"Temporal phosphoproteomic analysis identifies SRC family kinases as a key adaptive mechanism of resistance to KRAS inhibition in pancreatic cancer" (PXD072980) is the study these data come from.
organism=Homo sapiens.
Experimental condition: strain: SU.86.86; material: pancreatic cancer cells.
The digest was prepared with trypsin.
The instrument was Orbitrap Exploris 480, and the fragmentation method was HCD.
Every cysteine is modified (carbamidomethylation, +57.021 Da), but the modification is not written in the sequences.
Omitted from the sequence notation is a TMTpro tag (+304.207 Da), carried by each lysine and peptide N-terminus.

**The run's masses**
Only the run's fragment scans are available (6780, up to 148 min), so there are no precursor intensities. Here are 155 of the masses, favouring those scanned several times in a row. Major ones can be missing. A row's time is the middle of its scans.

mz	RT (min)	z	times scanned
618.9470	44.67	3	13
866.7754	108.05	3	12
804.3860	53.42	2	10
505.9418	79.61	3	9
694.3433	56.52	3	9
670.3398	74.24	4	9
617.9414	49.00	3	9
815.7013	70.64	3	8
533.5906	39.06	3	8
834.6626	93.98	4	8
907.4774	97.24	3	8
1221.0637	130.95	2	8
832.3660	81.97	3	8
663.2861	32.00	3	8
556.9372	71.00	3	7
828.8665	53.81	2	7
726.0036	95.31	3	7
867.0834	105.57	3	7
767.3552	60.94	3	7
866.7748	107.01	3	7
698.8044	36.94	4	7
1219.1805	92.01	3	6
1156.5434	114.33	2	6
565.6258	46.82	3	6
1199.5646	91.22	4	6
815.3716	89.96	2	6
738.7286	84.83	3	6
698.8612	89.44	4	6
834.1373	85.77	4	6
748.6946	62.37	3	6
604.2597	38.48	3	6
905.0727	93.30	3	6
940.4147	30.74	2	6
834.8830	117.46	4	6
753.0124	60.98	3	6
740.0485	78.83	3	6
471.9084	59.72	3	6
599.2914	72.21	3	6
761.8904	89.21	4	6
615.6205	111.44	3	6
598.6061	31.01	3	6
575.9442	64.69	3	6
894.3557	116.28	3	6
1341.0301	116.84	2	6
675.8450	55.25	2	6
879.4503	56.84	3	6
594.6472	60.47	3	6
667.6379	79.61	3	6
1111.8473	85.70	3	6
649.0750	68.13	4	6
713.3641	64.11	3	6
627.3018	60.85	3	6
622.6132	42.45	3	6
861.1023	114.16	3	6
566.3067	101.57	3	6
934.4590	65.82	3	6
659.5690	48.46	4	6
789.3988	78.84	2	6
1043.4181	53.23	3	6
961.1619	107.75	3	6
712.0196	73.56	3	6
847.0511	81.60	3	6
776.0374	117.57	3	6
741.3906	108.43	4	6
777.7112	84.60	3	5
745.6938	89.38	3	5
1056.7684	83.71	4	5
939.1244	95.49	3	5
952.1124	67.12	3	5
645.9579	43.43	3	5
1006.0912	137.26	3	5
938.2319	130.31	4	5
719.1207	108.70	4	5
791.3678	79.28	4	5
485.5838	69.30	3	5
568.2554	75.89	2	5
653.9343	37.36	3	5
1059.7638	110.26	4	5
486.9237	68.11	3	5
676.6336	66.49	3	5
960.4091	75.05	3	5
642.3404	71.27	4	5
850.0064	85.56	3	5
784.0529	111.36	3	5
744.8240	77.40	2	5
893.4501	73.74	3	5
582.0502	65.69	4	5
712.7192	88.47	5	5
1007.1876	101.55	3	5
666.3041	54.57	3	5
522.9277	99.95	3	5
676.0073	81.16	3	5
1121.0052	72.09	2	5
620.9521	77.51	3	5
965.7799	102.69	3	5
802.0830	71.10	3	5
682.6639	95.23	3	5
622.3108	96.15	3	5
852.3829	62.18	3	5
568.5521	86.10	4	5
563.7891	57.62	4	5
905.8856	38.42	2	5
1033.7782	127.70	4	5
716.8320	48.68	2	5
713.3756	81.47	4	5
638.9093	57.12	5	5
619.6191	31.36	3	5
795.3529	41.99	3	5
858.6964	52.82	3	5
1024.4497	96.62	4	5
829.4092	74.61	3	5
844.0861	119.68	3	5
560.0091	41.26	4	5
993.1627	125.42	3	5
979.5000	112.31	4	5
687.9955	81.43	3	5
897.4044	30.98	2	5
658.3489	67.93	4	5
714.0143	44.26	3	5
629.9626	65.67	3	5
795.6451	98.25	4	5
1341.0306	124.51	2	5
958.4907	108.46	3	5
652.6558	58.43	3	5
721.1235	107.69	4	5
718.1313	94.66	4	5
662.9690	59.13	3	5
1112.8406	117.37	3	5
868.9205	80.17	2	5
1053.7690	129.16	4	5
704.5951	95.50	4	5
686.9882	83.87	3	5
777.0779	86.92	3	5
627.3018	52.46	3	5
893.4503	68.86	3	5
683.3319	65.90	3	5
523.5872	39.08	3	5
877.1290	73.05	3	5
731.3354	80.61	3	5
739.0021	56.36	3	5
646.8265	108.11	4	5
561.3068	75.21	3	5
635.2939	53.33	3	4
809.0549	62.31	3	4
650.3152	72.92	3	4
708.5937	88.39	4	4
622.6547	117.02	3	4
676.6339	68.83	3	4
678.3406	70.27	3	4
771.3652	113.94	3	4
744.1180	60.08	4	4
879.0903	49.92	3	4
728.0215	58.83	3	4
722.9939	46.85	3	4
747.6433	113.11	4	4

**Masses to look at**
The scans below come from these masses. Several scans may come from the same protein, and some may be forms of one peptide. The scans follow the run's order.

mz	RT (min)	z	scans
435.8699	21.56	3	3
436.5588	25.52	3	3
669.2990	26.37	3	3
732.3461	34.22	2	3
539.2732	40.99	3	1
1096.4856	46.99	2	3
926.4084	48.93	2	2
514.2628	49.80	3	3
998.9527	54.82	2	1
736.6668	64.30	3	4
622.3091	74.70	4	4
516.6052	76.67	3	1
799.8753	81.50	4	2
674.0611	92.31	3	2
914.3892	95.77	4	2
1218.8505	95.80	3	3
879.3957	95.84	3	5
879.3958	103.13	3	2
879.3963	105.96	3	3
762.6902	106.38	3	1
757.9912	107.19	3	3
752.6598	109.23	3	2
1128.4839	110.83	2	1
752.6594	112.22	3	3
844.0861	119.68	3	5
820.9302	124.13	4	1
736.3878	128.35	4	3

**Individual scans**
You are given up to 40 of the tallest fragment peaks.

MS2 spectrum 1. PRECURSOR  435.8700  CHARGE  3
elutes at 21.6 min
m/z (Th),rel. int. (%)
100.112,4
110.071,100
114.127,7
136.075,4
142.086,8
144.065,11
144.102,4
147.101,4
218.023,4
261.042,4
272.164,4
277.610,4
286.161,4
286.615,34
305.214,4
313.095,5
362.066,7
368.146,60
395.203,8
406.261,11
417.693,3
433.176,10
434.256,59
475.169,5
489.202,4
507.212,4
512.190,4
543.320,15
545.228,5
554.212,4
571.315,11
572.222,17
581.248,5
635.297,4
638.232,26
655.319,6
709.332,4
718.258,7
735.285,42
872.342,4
What each peak is: y3 = 395.203, y4 = 638.232, y5 = 735.285, y5++ = 368.146, y6 = 872.342, b1 = 434.256, b2 = 571.315, b2++ = 286.161, y5-NH3 = 718.258, a1 = 406.261, a2 = 543.320, int(PY[+79.9663]GR) = 554.212, imm. H = 110.071, imm. Y = 136.075, cleaved tag = 305.214
First choice: EHPY[+79.9663]GRY [60%] or EHPYGRY[+79.9663] [40%]
Localization is not certain.
Source protein: KH domain-containing, RNA-binding, signal transduction-associated protein 1 (KHDRBS1, Q07666) (or a close relative)

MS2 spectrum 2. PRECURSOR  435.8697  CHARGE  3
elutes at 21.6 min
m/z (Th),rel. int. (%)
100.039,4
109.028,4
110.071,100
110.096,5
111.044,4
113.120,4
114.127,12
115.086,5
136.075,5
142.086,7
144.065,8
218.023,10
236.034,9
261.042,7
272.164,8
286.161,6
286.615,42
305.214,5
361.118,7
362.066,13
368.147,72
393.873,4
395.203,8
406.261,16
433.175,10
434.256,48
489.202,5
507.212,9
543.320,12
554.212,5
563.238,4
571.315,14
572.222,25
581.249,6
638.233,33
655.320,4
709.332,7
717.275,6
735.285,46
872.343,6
What each peak is: y3 = 395.203, y4 = 638.233, y5 = 735.285, y5++ = 368.147, y6 = 872.343, b1 = 434.256, b2 = 571.315, b2++ = 286.161, a1 = 406.261, a2 = 543.320, int(PY[+79.9663]GR) = 554.212, imm. H = 110.071, imm. Y = 136.075, cleaved tag = 305.214
First choice: EHPY[+79.9663]GRY [95%]
Source protein: KH domain-containing, RNA-binding, signal transduction-associated protein 1 (KHDRBS1, Q07666) (or a close relative)

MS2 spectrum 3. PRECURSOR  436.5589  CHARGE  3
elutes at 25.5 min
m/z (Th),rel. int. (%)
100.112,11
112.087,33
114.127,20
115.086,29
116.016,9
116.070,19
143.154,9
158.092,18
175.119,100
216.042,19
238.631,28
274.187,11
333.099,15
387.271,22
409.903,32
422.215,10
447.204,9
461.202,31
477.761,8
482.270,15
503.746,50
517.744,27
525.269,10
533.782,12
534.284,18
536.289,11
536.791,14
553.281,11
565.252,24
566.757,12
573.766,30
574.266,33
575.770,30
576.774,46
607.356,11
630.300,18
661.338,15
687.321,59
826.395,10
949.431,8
What each peak is: y1 = 175.119, y2 = 274.187, y3 = 387.271, y4 = 630.300, y5 = 687.321, y6++ = 422.215, b4++ = 461.202, b5++ = 517.744, y1-NH3 = 158.092, y6-NH3 = 826.395, b3-NH3 = 661.338, imm. R-NH3 = 112.087, imm. Y(ph) = 216.042
First choice: CRGY[+79.9663]LVR [99%]
Source protein: Ras GTPase-activating-like protein IQGAP1 (IQGAP1, P46940) (or a close relative)

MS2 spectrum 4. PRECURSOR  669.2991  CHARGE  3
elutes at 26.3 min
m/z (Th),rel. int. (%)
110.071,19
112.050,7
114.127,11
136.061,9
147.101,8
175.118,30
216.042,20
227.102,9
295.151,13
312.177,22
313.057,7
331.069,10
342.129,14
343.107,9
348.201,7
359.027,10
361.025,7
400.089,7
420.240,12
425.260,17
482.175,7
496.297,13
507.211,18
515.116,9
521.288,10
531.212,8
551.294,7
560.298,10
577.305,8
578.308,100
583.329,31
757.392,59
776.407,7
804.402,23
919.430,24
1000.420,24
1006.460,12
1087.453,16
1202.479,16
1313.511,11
What each peak is: y1 = 175.118, y2 = 312.177, y3 = 425.260, y4 = 496.297, y5 = 583.329, y7 = 757.392, y8 = 1000.420, y9 = 1087.453, y10 = 1202.479, b1 = 420.240, b2 = 521.288, b3 = 578.308, b5 = 804.402, b6 = 919.430, b7 = 1006.460, y2-NH3 = 295.151, y11-H2O = 1313.511, b3-H2O = 560.298, a5 = 776.407, int(PE) = 227.102, int(SY[+79.9663]-H2O) = 313.057, int(SY[+79.9663]) = 331.069, int(PED) = 342.129, imm. H = 110.071, imm. Y(ph) = 216.042
First choice: DTGPEDSY[+79.9663]SSSAIHR [99%]
Source protein: FERM domain-containing protein 6 (FRMD6, Q96NE9)

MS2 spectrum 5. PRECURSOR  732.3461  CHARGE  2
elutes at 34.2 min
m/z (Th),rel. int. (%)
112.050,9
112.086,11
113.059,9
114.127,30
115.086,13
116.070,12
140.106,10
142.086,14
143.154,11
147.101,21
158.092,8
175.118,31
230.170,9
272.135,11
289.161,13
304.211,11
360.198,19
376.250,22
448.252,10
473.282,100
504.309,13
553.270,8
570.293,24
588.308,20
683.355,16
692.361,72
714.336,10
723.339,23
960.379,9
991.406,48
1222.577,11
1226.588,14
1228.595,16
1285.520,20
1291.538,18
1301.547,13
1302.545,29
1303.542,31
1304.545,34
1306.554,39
What each peak is: y1 = 175.118, y2 = 289.161, y3 = 360.198, y4 = 473.282, y5 = 588.308, y7 = 960.379, b1 = 376.250, b2 = 504.309, b5 = 991.406, y1-NH3 = 158.092, y2-NH3 = 272.135, y5-H2O = 570.293, p-H3PO4++ = 683.355, p-H2O++ = 723.339, imm. R-NH3 = 112.086
First choice: AQY[+79.9663]EDIANR [99%]
Source protein: Keratin, type II cytoskeletal 8 (KRT8, P05787) (or a close relative)

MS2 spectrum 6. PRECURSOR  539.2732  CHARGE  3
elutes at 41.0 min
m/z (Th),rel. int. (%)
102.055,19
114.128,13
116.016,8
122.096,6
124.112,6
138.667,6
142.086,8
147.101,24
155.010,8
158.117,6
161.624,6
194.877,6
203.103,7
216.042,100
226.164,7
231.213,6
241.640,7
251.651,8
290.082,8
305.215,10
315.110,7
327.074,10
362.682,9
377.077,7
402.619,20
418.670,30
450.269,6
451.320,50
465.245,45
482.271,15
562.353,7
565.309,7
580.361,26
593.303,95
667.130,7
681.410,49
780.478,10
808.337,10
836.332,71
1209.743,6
What each peak is: y1 = 451.320, y1++ = 226.164, y2 = 580.361, y3 = 681.410, y4 = 780.478, b1 = 465.245, b2 = 593.303, b3 = 836.332, y2-H2O = 562.353, a2 = 565.309, a3 = 808.337, imm. E = 102.055, imm. Y(ph) = 216.042, cleaved tag = 305.215
First choice: CQY[+79.9663]VTEK [99%]
Source protein: Fructose-bisphosphate aldolase A (ALDOA, P04075) (or a close relative)

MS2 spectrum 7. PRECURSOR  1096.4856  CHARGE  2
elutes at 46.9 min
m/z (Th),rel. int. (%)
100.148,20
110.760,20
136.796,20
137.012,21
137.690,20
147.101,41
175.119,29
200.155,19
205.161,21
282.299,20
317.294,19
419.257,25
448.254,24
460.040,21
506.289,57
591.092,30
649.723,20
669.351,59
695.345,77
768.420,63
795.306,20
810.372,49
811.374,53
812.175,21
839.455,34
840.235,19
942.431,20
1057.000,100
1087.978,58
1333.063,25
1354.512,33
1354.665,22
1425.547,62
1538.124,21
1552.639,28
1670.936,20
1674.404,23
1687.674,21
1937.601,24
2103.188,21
What each peak is: y1 = 175.119, y6 = 695.345, y7 = 810.372, b1 = 419.257, b2 = 506.289, b3 = 669.351, b4 = 768.420, b5 = 839.455, p-NH3++ = 1087.978
First choice: NSYVAGQY[+79.9663]DDAASYQR [99%]
Source protein: Glucose-6-phosphate 1-dehydrogenase (G6PD, P11413)

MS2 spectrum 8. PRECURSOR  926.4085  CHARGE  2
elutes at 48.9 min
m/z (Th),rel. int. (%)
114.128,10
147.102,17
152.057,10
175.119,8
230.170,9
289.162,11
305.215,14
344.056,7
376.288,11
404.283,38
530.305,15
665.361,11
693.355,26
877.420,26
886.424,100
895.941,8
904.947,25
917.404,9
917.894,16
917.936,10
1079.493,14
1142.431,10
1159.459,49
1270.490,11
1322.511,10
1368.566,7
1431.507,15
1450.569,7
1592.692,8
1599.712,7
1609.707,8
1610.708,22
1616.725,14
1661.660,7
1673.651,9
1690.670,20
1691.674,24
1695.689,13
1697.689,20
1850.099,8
What each peak is: y1 = 175.119, y2 = 289.162, y4 = 530.305, y8 = 1159.459, b1 = 404.283, b3 = 693.355, b7 = 1322.511, b8 = 1450.569, y8-NH3 = 1142.431, y9-H2O = 1270.490, y10-NH3 = 1431.507, a1 = 376.288, a3 = 665.361, p-H3PO4++ = 877.420, p-H2O++ = 917.404, p-NH3++ = 917.894, cleaved tag = 305.215
First choice: VCEPCY[+79.9663]EQLNR [99%]
Source protein: Hepatocyte growth factor-regulated tyrosine kinase substrate (HGS, O14964)

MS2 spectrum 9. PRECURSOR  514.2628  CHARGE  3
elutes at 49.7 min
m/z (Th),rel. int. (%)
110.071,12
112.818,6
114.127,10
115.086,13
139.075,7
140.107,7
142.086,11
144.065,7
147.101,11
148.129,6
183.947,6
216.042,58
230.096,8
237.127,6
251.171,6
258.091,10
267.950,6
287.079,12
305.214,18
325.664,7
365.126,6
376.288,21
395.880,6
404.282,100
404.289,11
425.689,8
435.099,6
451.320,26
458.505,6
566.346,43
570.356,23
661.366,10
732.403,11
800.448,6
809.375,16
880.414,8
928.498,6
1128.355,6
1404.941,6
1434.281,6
What each peak is: y1 = 451.320, y2 = 566.346, y3 = 809.375, y4 = 880.414, b1 = 404.282, b3 = 661.366, b4 = 732.403, a1 = 376.288, int(PC-CO) = 230.096, int(PC) = 258.091, imm. Y(ph) = 216.042, cleaved tag = 305.214
First choice: VPCAY[+79.9663]DK [99%]
Source protein: Crk-like protein (CRKL, P46109)

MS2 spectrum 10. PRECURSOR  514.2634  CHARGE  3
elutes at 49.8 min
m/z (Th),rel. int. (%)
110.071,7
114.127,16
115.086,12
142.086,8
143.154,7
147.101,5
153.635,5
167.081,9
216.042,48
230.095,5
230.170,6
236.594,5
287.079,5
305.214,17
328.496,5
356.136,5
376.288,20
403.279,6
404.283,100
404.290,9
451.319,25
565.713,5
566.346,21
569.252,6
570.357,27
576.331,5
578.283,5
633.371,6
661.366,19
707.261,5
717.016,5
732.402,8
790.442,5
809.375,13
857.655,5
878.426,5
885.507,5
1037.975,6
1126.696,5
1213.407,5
The same precursor as scan 9 and at about the same time. The peaks in common include that scan's b1, b3, b4, y1, y2 and y3.
What each peak is: y1 = 451.319, y2 = 566.346, y3 = 809.375, y6++ = 569.252, b1 = 404.283, b3 = 661.366, b4 = 732.402, a1 = 376.288, a3 = 633.371, imm. Y(ph) = 216.042, cleaved tag = 305.214
First choice: VPCAY[+79.9663]DK [99%]
Source protein: Crk-like protein (CRKL, P46109)

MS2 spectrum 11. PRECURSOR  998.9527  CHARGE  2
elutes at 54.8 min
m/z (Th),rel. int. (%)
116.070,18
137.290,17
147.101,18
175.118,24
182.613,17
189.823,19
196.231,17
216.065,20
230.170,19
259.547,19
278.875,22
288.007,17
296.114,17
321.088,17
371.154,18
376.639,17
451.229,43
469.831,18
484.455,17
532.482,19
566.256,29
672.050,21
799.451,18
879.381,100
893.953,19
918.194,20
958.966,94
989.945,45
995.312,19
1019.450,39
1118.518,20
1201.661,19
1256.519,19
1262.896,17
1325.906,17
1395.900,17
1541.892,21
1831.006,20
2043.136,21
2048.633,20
What each peak is: y1 = 175.118, y3 = 451.229, y4 = 566.256, y7 = 879.381, b5 = 1019.450, b6 = 1118.518, p-H2O++ = 989.945
First choice: TQY[+79.9663]NQVPSEDFER [90%]
Source protein: Coxsackievirus and adenovirus receptor (CXADR, P78310)

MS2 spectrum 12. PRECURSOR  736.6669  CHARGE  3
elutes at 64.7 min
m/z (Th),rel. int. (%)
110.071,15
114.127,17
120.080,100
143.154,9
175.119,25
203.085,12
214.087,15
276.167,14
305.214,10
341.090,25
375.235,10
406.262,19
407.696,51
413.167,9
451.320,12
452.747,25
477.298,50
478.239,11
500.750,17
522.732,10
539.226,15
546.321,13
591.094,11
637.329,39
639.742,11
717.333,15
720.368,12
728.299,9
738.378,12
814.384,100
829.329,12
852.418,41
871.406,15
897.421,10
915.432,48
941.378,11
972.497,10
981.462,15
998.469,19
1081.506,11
What each peak is: y1 = 175.119, y2 = 276.167, y3 = 375.235, y5 = 717.333, y6 = 814.384, y6++ = 407.696, y7 = 915.432, b1 = 406.262, b2 = 477.298, b3 = 637.329, b4 = 738.378, b5 = 852.418, y7-H2O = 897.421, y8-CH4SO = 998.469, y8-H2O++ = 522.732, b4-H2O = 720.368, int(PY[+79.9663]) = 341.090, int(PY[+79.9663]VV) = 539.226, imm. F = 120.080, cleaved tag = 305.214
First choice: TACTNFM[+15.9949]M[+15.9949]TPY[+79.9663]VVTR [99%]
Source protein: Mitogen-activated protein kinase 9 (MAPK9, P45984)

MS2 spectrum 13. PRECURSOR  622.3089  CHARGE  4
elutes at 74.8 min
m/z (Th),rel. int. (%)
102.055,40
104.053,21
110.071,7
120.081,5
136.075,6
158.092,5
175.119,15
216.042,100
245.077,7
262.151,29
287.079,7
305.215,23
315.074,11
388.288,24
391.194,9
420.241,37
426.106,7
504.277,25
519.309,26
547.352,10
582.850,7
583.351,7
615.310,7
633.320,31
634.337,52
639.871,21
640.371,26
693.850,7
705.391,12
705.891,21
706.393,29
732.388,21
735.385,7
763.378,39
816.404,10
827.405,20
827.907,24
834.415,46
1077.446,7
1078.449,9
What each peak is: y1 = 175.119, y2 = 262.151, y3 = 391.194, y4 = 504.277, y5 = 633.320, y6 = 732.388, y7++ = 582.850, y8++ = 639.871, y9++ = 705.391, b1 = 420.241, b2 = 519.309, b3 = 634.337, b4 = 763.378, b5 = 834.415, b6 = 1077.446, y1-NH3 = 158.092, y5-H2O = 615.310, b5-H2O = 816.404, a4 = 735.385, int(DE) = 245.077, int(AY[+79.9663]-CO) = 287.079, int(AY[+79.9663]) = 315.074, int(NK) = 547.352, imm. E = 102.055, imm. M = 104.053, imm. Y = 136.075, imm. Y(ph) = 216.042, cleaved tag = 305.215, y7++ 13C = 583.351, y8++ 13C = 640.371, b6 13C = 1078.449
First choice: DVDEAY[+79.9663]MNKVELESR [99%]
Source protein: Keratin, type II cytoskeletal 8 (KRT8, P05787) (or a close relative)

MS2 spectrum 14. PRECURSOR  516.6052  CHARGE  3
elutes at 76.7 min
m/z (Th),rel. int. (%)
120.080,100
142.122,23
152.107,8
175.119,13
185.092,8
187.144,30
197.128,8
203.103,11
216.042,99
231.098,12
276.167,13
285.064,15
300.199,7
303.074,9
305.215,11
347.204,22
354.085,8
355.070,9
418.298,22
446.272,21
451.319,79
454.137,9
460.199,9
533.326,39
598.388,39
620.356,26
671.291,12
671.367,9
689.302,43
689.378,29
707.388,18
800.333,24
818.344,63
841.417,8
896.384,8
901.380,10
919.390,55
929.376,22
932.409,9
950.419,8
What each peak is: y1 = 451.319, y2 = 598.388, y3 = 841.417, b1 = 418.298, b2 = 533.326, b3 = 620.356, b4 = 707.388, b5 = 950.419, b4-H2O = 689.378, b5-H2O = 932.409, imm. F = 120.080, imm. Y(ph) = 216.042, cleaved tag = 305.215
First choice: LDSSY[+79.9663]FK [99%]
Source protein: Protein FAM83B (FAM83B, Q5T0W9)

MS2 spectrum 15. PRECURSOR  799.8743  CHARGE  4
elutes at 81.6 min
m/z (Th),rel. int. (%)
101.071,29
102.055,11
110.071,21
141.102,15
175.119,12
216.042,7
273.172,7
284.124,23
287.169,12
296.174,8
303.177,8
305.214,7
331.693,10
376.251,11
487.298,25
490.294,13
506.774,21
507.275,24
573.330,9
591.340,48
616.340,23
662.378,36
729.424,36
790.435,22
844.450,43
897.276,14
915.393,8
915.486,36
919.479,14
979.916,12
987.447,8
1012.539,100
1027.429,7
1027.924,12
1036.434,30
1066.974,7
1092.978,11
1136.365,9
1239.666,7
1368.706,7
What each peak is: y1 = 175.119, y2 = 303.177, y4 = 487.298, y5 = 616.340, y6 = 729.424, y7 = 844.450, y8 = 915.486, y9 = 1012.539, y9++ = 506.774, y11 = 1239.666, y12 = 1368.706, b1 = 376.251, b2 = 490.294, b3 = 591.340, b4 = 662.378, b5 = 790.435, b6 = 919.479, b15++ = 1036.434, b16++ = 1092.978, y18-NH3++ = 1066.974, b3-H2O = 573.330, b15-H3PO4++ = 987.447, b15-H2O++ = 1027.429, b15-NH3++ = 1027.924, int(PAD) = 284.124, imm. Q = 101.071, imm. E = 102.055, imm. H = 110.071, cleaved tag = 305.214, y9++ 13C = 507.275
First choice: ANTAQEQQYGS[+79.9663]HEENLPADLEALQR [50%] or ANTAQEQQY[+79.9663]GSHEENLPADLEALQR [45%]
Localization is not certain.
Source protein: Gap junction gamma-1 protein (GJC1, P36383)

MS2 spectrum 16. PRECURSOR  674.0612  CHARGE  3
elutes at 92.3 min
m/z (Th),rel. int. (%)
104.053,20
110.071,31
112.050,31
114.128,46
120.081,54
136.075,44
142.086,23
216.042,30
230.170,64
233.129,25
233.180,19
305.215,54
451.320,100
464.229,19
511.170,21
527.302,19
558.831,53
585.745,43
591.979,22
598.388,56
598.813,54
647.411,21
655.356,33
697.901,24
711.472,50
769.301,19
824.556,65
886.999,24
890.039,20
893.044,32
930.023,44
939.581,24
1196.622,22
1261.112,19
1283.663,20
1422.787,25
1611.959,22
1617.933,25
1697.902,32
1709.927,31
What each peak is: y1 = 451.320, y2 = 598.388, y3 = 711.472, y4 = 824.556, y5 = 939.581, y7 = 1283.663, b4 = 1196.622, b4++ = 598.813, b5++ = 655.356, b6 = 1422.787, imm. F = 120.081, imm. Y = 136.075, imm. Y(ph) = 216.042, cleaved tag = 305.215
First choice: KTY[+79.9663]DLLFK [99%]
Source protein: Ras-related protein Rab-10 (RAB10, P61026)

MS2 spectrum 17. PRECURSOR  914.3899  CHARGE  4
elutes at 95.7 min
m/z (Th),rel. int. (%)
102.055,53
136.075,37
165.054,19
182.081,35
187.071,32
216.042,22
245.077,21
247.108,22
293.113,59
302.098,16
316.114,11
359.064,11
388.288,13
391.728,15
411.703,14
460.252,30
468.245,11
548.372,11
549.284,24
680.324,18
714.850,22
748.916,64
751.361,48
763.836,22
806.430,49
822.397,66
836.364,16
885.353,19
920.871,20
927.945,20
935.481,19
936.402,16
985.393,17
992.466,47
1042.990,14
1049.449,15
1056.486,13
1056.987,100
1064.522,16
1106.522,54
What each peak is: y1 = 182.081, b2 = 549.284, b3 = 680.324, b4 = 751.361, b5 = 822.397, b6 = 935.481, b7 = 1064.522, b8++ = 748.916, b9++ = 806.430, b10++ = 927.945, b11++ = 992.466, b12++ = 1056.987, b13++ = 1106.522, y2-H2O = 293.113, int(AD) = 187.071, int(ED) = 245.077, int(DGE) = 302.098, int(EGE) = 316.114, int(DY[+79.9663]) = 359.064, imm. E = 102.055, imm. Y = 136.075, imm. Y(ph) = 216.042
First choice: EDMAALEKDY[+79.9663]EEVGADSADGEDEGEEY [99%]
Source protein: Tubulin alpha-1C chain (TUBA1C, Q9BQE3)

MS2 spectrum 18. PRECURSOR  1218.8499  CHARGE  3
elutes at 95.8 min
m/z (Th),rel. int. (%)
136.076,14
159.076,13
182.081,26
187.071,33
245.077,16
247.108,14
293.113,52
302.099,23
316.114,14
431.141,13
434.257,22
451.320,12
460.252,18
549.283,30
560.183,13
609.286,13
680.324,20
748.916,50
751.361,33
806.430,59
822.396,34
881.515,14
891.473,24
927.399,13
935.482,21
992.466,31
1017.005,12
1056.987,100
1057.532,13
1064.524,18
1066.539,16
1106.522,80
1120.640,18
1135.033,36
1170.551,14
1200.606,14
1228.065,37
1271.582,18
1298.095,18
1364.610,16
Same neutral mass as scan 17, in a different charge state and at about the same time. Shared peaks include scan 17's b6, b7, b8++, b9++, b11++, b12++, b13++ and y1.
What each peak is: y1 = 182.081, b1 = 434.257, b2 = 549.283, b3 = 680.324, b4 = 751.361, b5 = 822.396, b6 = 935.482, b7 = 1064.524, b8++ = 748.916, b9++ = 806.430, b11++ = 992.466, b12++ = 1056.987, b13++ = 1106.522, b14++ = 1135.033, b15++ = 1170.551, b16++ = 1228.065, b17++ = 1271.582, b19++ = 1364.610, y2-H2O = 293.113, b18-H2O++ = 1298.095, int(SA) = 159.076, int(AD) = 187.071, int(ED) = 245.077, int(DGE) = 302.099, int(EGE) = 316.114, int(GEDE) = 431.141, imm. Y = 136.076
First choice: EDMAALEKDY[+79.9663]EEVGADSADGEDEGEEY [99%]
Source protein: Tubulin alpha-1C chain (TUBA1C, Q9BQE3)

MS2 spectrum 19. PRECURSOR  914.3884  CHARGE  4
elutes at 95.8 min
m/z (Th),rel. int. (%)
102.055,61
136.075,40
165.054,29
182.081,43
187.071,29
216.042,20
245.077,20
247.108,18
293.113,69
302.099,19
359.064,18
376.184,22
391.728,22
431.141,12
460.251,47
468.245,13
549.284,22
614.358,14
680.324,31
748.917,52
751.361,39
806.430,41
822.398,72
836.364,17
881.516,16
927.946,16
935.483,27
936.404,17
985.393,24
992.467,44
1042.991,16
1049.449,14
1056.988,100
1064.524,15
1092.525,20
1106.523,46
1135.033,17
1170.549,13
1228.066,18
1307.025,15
Same neutral mass as scan 18, in a different charge state and at about the same time. Recurring here: that scan's b9++, b11++, b12++, b13++, b14++, b15++, b16++ and y1.
What each peak is: y1 = 182.081, b2 = 549.284, b3 = 680.324, b4 = 751.361, b5 = 822.398, b6 = 935.483, b7 = 1064.524, b8++ = 748.917, b9++ = 806.430, b10++ = 927.946, b11++ = 992.467, b12++ = 1056.988, b13++ = 1106.523, b14++ = 1135.033, b15++ = 1170.549, b16++ = 1228.066, y2-H2O = 293.113, int(AD) = 187.071, int(ED) = 245.077, int(DGE) = 302.099, int(DY[+79.9663]) = 359.064, int(GEDE) = 431.141, imm. E = 102.055, imm. Y = 136.075, imm. Y(ph) = 216.042
First choice: EDMAALEKDY[+79.9663]EEVGADSADGEDEGEEY [99%]
Source protein: Tubulin alpha-1C chain (TUBA1C, Q9BQE3)

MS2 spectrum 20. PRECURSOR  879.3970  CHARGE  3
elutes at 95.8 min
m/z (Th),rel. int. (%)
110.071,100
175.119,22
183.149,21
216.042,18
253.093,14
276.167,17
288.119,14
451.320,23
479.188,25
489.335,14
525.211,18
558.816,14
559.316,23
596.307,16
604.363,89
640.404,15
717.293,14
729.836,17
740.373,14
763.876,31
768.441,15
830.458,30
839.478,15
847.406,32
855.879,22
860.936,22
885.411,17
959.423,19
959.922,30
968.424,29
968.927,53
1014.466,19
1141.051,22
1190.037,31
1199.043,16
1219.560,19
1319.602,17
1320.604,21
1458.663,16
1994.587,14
What each peak is: y1 = 175.119, y2 = 276.167, b2 = 489.335, b3 = 604.363, b5 = 830.458, y8-H3PO4 = 1014.466, y11-H3PO4 = 1319.602, b13-H3PO4++ = 860.936, int(DPEH) = 479.188, int(PEHDHT) = 717.293, imm. H = 110.071, imm. Y(ph) = 216.042, y11-H3PO4 13C = 1320.604
First choice: IADPEHDHTGFLT[+79.9663]EY[+79.9663]VATR [85%]
Source protein: Mitogen-activated protein kinase 3 (MAPK3, P27361)

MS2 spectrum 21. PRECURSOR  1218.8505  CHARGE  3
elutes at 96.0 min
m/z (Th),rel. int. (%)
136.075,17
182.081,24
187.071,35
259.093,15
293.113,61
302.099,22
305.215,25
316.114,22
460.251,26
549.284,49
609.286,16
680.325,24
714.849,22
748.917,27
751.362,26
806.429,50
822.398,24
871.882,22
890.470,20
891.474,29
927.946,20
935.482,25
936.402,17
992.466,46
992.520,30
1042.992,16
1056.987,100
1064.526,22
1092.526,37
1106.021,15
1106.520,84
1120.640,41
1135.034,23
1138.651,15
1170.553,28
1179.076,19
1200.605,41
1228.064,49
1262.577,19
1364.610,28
Same neutral mass as scan 17, in a different charge state and at about the same time. Recurring here: that scan's b7, b8++, b9++, b10++, b11++, b12++, b13++ and y1.
What each peak is: y1 = 182.081, b2 = 549.284, b3 = 680.325, b4 = 751.362, b5 = 822.398, b6 = 935.482, b7 = 1064.526, b8++ = 748.917, b9++ = 806.429, b10++ = 927.946, b11++ = 992.466, b12++ = 1056.987, b13++ = 1106.520, b14++ = 1135.034, b15++ = 1170.553, b16++ = 1228.064, b19++ = 1364.610, y2-H2O = 293.113, b17-H2O++ = 1262.577, int(AD) = 187.071, int(EE) = 259.093, int(DGE) = 302.099, int(EGE) = 316.114, imm. Y = 136.075, cleaved tag = 305.215
First choice: EDMAALEKDY[+79.9663]EEVGADSADGEDEGEEY [99%]
Source protein: Tubulin alpha-1C chain (TUBA1C, Q9BQE3)

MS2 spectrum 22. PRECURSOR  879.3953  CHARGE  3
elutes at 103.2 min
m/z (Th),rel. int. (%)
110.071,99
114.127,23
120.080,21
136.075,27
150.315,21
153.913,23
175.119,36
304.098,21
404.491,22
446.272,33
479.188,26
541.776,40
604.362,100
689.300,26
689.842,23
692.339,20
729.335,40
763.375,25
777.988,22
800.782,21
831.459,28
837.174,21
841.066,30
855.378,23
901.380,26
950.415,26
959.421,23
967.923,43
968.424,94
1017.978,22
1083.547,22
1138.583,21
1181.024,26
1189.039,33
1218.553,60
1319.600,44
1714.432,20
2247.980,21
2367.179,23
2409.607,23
What each peak is: y1 = 175.119, y4 = 446.272, y5 = 689.300, b3 = 604.362, b7++ = 541.776, y7-H3PO4 = 901.380, y10-H3PO4 = 1218.553, y11-H3PO4 = 1319.600, y16-H3PO4++ = 967.923, int(DPEH) = 479.188, imm. H = 110.071, imm. F = 120.080, imm. Y = 136.075, y16-H3PO4++ 13C = 968.424
First choice: IADPEHDHTGFLT[+79.9663]EY[+79.9663]VATR [98%]
Source protein: Mitogen-activated protein kinase 3 (MAPK3, P27361)

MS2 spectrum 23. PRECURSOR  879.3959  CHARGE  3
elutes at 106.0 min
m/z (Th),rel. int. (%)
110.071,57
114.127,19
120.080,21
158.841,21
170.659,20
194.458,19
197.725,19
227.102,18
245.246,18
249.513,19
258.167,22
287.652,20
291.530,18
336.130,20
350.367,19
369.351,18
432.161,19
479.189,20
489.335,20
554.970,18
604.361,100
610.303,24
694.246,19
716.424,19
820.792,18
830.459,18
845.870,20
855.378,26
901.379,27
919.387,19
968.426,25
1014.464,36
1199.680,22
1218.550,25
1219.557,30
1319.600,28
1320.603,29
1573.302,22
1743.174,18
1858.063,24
What each peak is: b2 = 489.335, b3 = 604.361, b5 = 830.459, b8++ = 610.303, y7-H3PO4 = 901.379, y8-H3PO4 = 1014.464, y10-H3PO4 = 1218.550, y11-H3PO4 = 1319.600, y15-H3PO4++ = 919.387, int(DPEH) = 479.189, imm. H = 110.071, imm. F = 120.080, y10-H3PO4 13C = 1219.557, y11-H3PO4 13C = 1320.603
First choice: IADPEHDHTGFLTEY[+79.9663]VAT[+79.9663]R [45%] or IADPEHDHTGFLT[+79.9663]EY[+79.9663]VATR [40%]
Localization is not certain.
Source protein: Mitogen-activated protein kinase 3 (MAPK3, P27361)

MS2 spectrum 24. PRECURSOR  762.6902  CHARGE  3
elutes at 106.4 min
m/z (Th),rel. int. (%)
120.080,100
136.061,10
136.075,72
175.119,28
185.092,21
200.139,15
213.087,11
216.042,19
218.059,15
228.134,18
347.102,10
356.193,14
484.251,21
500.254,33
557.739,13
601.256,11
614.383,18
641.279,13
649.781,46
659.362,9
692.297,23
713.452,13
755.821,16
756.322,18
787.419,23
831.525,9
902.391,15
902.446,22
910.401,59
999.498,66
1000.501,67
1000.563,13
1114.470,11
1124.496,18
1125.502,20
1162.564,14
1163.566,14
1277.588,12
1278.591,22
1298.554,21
What each peak is: y1 = 175.119, y5 = 659.362, y6 = 787.419, y7 = 902.446, y8 = 999.498, y8++ = 500.254, y9 = 1162.564, y10 = 1277.588, b3 = 692.297, b5 = 910.401, b7 = 1124.496, int(PD-CO) = 185.092, int(PD) = 213.087, imm. F = 120.080, imm. Y = 136.075, imm. Y(ph) = 216.042, y8 13C = 1000.501, b7 13C = 1125.502, y9 13C = 1163.566
First choice: SGY[+79.9663]AFVDYPDQNWAIR [99%]
Source protein: Insulin-like growth factor 2 mRNA-binding protein 2 (IGF2BP2, Q9Y6M1)

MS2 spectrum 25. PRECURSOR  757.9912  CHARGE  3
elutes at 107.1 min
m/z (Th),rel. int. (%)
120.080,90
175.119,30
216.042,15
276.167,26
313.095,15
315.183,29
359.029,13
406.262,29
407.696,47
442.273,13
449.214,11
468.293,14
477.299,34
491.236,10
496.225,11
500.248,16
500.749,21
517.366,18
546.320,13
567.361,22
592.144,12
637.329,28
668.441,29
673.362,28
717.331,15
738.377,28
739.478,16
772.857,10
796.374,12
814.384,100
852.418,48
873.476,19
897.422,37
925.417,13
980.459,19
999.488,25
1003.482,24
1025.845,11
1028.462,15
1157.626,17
Relative to scan 12, the neutral mass is about 63.97 Da heavier. The peaks in common include that scan's b3, b4, b5, y1, y2, y5, y6 and y6++.
What each peak is: y1 = 175.119, y2 = 276.167, y5 = 717.331, y6 = 814.384, y6++ = 407.696, b1 = 406.262, b2 = 477.299, b3 = 637.329, b4 = 738.377, b5 = 852.418, b6 = 999.488, y6-H2O = 796.374, y7-H3PO4 = 897.422, y7-H3PO4++ = 449.214, y8-H3PO4 = 1028.462, imm. F = 120.080, imm. Y(ph) = 216.042
First choice: TACTNFM[+15.9949]MT[+79.9663]PY[+79.9663]VVTR [95%]
Source protein: Mitogen-activated protein kinase 9 (MAPK9, P45984)

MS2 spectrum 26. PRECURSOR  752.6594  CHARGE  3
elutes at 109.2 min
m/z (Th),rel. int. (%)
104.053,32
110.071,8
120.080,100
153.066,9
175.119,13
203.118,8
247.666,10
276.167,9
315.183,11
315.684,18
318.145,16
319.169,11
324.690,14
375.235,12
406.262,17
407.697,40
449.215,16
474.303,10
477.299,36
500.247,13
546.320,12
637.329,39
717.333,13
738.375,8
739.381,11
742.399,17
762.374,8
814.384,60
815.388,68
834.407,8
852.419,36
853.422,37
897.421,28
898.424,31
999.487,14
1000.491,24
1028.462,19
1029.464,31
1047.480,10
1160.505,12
Against scan 25, the neutral mass is about 16.00 Da lighter. Shared peaks include that scan's b4, b5, b6, y1, y2, y5, y6 and y6++.
What each peak is: y1 = 175.119, y2 = 276.167, y3 = 375.235, y4 = 474.303, y5 = 717.333, y6 = 814.384, y6++ = 407.697, b1 = 406.262, b2 = 477.299, b3 = 637.329, b4 = 738.375, b5 = 852.419, b6 = 999.487, y7-H3PO4 = 897.421, y7-H3PO4++ = 449.215, y8-H3PO4 = 1028.462, b5-H2O = 834.407, imm. M = 104.053, imm. F = 120.080, b5 13C = 853.422, y7-H3PO4 13C = 898.424
First choice: TACTNFMMT[+79.9663]PY[+79.9663]VVTR [99%]
Source protein: Mitogen-activated protein kinase 9 (MAPK9, P45984)

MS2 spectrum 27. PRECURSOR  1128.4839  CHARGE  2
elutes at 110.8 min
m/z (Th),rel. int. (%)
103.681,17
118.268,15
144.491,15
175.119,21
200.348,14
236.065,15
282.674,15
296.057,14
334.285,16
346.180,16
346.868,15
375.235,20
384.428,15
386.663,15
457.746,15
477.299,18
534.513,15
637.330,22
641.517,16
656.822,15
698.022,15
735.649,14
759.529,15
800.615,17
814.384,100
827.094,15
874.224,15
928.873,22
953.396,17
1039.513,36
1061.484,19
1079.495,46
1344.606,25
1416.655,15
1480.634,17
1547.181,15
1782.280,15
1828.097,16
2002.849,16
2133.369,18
What each peak is: y1 = 175.119, y3 = 375.235, y6 = 814.384, b2 = 477.299, b3 = 637.330, b9-H3PO4 = 1344.606, p-H3PO4++ = 1079.495
First choice: TACTNFMMT[+79.9663]PY[+79.9663]VVTR [50%] or TACT[+79.9663]NFMMTPY[+79.9663]VVTR [40%]
Localization is not certain.
Source protein: Mitogen-activated protein kinase 9 (MAPK9, P45984)

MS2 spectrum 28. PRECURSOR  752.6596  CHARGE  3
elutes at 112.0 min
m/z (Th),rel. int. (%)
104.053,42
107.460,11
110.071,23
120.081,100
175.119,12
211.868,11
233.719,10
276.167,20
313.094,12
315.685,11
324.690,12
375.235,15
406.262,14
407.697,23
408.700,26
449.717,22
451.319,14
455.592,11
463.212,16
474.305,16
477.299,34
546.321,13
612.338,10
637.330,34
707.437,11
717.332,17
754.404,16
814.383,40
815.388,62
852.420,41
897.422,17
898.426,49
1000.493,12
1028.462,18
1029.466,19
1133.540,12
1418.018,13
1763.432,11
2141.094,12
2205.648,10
The same precursor as scan 26, but 3 min later. Recurring here: that scan's b5, y1, y2, y3, y4, y5, y6 and y6++.
What each peak is: y1 = 175.119, y2 = 276.167, y3 = 375.235, y4 = 474.305, y5 = 717.332, y6 = 814.383, y6++ = 407.697, b1 = 406.262, b2 = 477.299, b3 = 637.330, b5 = 852.420, y7-H3PO4 = 897.422, y8-H3PO4 = 1028.462, imm. M = 104.053, imm. F = 120.081, y8-H3PO4 13C = 1029.466
First choice: TACTNFMMT[+79.9663]PY[+79.9663]VVTR [99%]
Source protein: Mitogen-activated protein kinase 9 (MAPK9, P45984)

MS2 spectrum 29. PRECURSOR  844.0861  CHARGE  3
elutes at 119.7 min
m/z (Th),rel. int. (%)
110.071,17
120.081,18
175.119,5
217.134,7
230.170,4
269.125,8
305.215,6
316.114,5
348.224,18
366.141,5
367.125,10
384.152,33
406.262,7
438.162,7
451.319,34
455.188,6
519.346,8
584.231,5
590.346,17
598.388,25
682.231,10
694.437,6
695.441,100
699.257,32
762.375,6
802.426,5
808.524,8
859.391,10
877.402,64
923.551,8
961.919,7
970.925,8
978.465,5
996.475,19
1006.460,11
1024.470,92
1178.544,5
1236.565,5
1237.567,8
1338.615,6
What each peak is: y1 = 451.319, y2 = 598.388, y3 = 695.441, y3++ = 348.224, y4 = 808.524, y5 = 923.551, y14++ = 1006.460, b1 = 406.262, b2 = 519.346, b3 = 762.375, b4 = 877.402, b5 = 1024.470, b7 = 1178.544, b4-H2O = 859.391, a5 = 996.475, int(PGN) = 269.125, int(DAE) = 316.114, int(PGND) = 384.152, int(PGNDA) = 455.188, int(PGNDAE) = 584.231, imm. F = 120.081, cleaved tag = 305.215
First choice: TLY[+79.9663]DFPGNDAEDLPFK [99%]
Source protein: Crk-like protein (CRKL, P46109)

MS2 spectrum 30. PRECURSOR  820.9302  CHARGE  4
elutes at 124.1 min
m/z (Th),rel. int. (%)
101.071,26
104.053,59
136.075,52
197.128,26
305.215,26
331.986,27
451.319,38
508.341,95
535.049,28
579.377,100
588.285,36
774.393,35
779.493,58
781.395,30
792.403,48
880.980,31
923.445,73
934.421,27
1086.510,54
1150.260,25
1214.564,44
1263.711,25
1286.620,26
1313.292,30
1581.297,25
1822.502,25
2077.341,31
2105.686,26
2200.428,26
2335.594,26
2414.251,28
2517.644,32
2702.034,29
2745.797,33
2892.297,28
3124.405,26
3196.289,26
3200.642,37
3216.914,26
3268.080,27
What each peak is: y1 = 451.319, y2 = 508.341, y3 = 579.377, y5 = 779.493, b5 = 792.403, b6 = 923.445, b7 = 1086.510, b8 = 1214.564, b5-H2O = 774.393, b16-NH3++ = 1286.620, int(KY[+79.9663]EE) = 934.421, imm. Q = 101.071, imm. M = 104.053, imm. Y = 136.075, cleaved tag = 305.215
First choice: AEAESMYQIKY[+79.9663]EELQSLAGK [90%]
Source protein: Keratin, type II cytoskeletal 8 (KRT8, P05787) (or a close relative)

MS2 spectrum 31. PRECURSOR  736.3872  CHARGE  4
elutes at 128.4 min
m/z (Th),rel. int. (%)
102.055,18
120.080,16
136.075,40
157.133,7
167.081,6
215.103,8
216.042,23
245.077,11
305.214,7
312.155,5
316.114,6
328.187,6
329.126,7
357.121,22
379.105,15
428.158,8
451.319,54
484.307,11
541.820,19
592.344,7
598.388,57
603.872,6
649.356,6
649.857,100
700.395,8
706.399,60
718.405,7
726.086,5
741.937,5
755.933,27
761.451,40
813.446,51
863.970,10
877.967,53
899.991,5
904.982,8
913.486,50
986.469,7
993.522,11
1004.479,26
What each peak is: y1 = 451.319, y2 = 598.388, y3 = 761.451, y4 = 1004.479, b3++ = 484.307, b4++ = 541.820, b5++ = 592.344, b6++ = 649.857, b7++ = 706.399, b8++ = 755.933, b9++ = 813.446, b10++ = 877.967, b11++ = 913.486, y4-H2O = 986.469, int(VD) = 215.103, int(DE) = 245.077, int(DEA) = 316.114, int(DIV) = 328.187, int(IY[+79.9663]-CO) = 329.126, int(IY[+79.9663]) = 357.121, int(AIY[+79.9663]) = 428.158, imm. E = 102.055, imm. F = 120.080, imm. Y = 136.075, imm. Y(ph) = 216.042, cleaved tag = 305.214
First choice: ETKDTDIVDEAIY[+79.9663]YFK [98%]
Source protein: Actin-related protein 2/3 complex subunit 3 (ARPC3, O15145)

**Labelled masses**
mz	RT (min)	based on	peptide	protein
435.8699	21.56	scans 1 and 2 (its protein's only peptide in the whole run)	EHPY[+79.9663]GRY	KHDRBS1 (or a close relative) (rests on one peptide)
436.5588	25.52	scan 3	CRGY[+79.9663]LVR	IQGAP1 (or a close relative)
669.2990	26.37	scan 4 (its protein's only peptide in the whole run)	DTGPEDSY[+79.9663]SSSAIHR	FRMD6 (rests on one peptide)
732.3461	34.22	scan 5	AQY[+79.9663]EDIANR	KRT8 (or a close relative)
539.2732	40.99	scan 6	CQY[+79.9663]VTEK	ALDOA (or a close relative)
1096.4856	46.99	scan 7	NSYVAGQY[+79.9663]DDAASYQR	G6PD
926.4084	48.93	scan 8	VCEPCY[+79.9663]EQLNR	HGS
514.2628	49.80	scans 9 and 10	VPCAY[+79.9663]DK	CRKL
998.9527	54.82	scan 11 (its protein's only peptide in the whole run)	TQY[+79.9663]NQVPSEDFER	CXADR (rests on one peptide)
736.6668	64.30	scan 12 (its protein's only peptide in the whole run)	TACTNFM[+15.9949]M[+15.9949]TPY[+79.9663]VVTR	MAPK9 (rests on one peptide)
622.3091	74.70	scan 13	DVDEAY[+79.9663]MNKVELESR	KRT8 (or a close relative)
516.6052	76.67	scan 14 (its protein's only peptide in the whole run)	LDSSY[+79.9663]FK	FAM83B (rests on one peptide)
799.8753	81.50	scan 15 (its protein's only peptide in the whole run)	ANTAQEQQYGS[+79.9663]HEENLPADLEALQR (site uncertain)	GJC1 (rests on one peptide)
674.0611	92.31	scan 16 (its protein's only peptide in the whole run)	KTY[+79.9663]DLLFK	RAB10 (rests on one peptide)
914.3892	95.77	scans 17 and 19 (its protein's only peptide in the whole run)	EDMAALEKDY[+79.9663]EEVGADSADGEDEGEEY	TUBA1C (rests on one peptide)
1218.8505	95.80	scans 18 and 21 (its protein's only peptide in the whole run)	EDMAALEKDY[+79.9663]EEVGADSADGEDEGEEY	TUBA1C (rests on one peptide)
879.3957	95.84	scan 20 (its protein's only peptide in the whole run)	IADPEHDHTGFLT[+79.9663]EY[+79.9663]VATR	MAPK3 (rests on one peptide)
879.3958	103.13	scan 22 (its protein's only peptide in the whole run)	IADPEHDHTGFLT[+79.9663]EY[+79.9663]VATR	MAPK3 (rests on one peptide)
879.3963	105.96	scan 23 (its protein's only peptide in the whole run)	IADPEHDHTGFLTEY[+79.9663]VAT[+79.9663]R (site uncertain)	MAPK3 (rests on one peptide)
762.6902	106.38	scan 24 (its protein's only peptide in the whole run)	SGY[+79.9663]AFVDYPDQNWAIR	IGF2BP2 (rests on one peptide)
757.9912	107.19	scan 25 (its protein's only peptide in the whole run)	TACTNFM[+15.9949]MT[+79.9663]PY[+79.9663]VVTR	MAPK9 (rests on one peptide)
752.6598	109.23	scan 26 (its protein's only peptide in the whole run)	TACTNFMMT[+79.9663]PY[+79.9663]VVTR	MAPK9 (rests on one peptide)
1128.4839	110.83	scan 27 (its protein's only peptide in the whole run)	TACTNFMMT[+79.9663]PY[+79.9663]VVTR (site uncertain)	MAPK9 (rests on one peptide)
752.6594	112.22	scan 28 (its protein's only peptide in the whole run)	TACTNFMMT[+79.9663]PY[+79.9663]VVTR	MAPK9 (rests on one peptide)
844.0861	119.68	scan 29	TLY[+79.9663]DFPGNDAEDLPFK	CRKL
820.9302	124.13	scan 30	AEAESMYQIKY[+79.9663]EELQSLAGK	KRT8 (or a close relative)
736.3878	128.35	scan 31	ETKDTDIVDEAIY[+79.9663]YFK	ARPC3

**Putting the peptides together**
- Scans 5, 13 and 30: 3 peptides of Keratin, type II cytoskeletal 8 (KRT8, P05787). These scans cover residues 199-213, 265-273 and 276-295 of its 483 residues. 1 of the peptides could also come from a close relative.
- Scans 9, 10 and 29: 2 peptides of Crk-like protein (CRKL, P46109). These scans cover residues 130-145 and 247-253 of its 303 residues.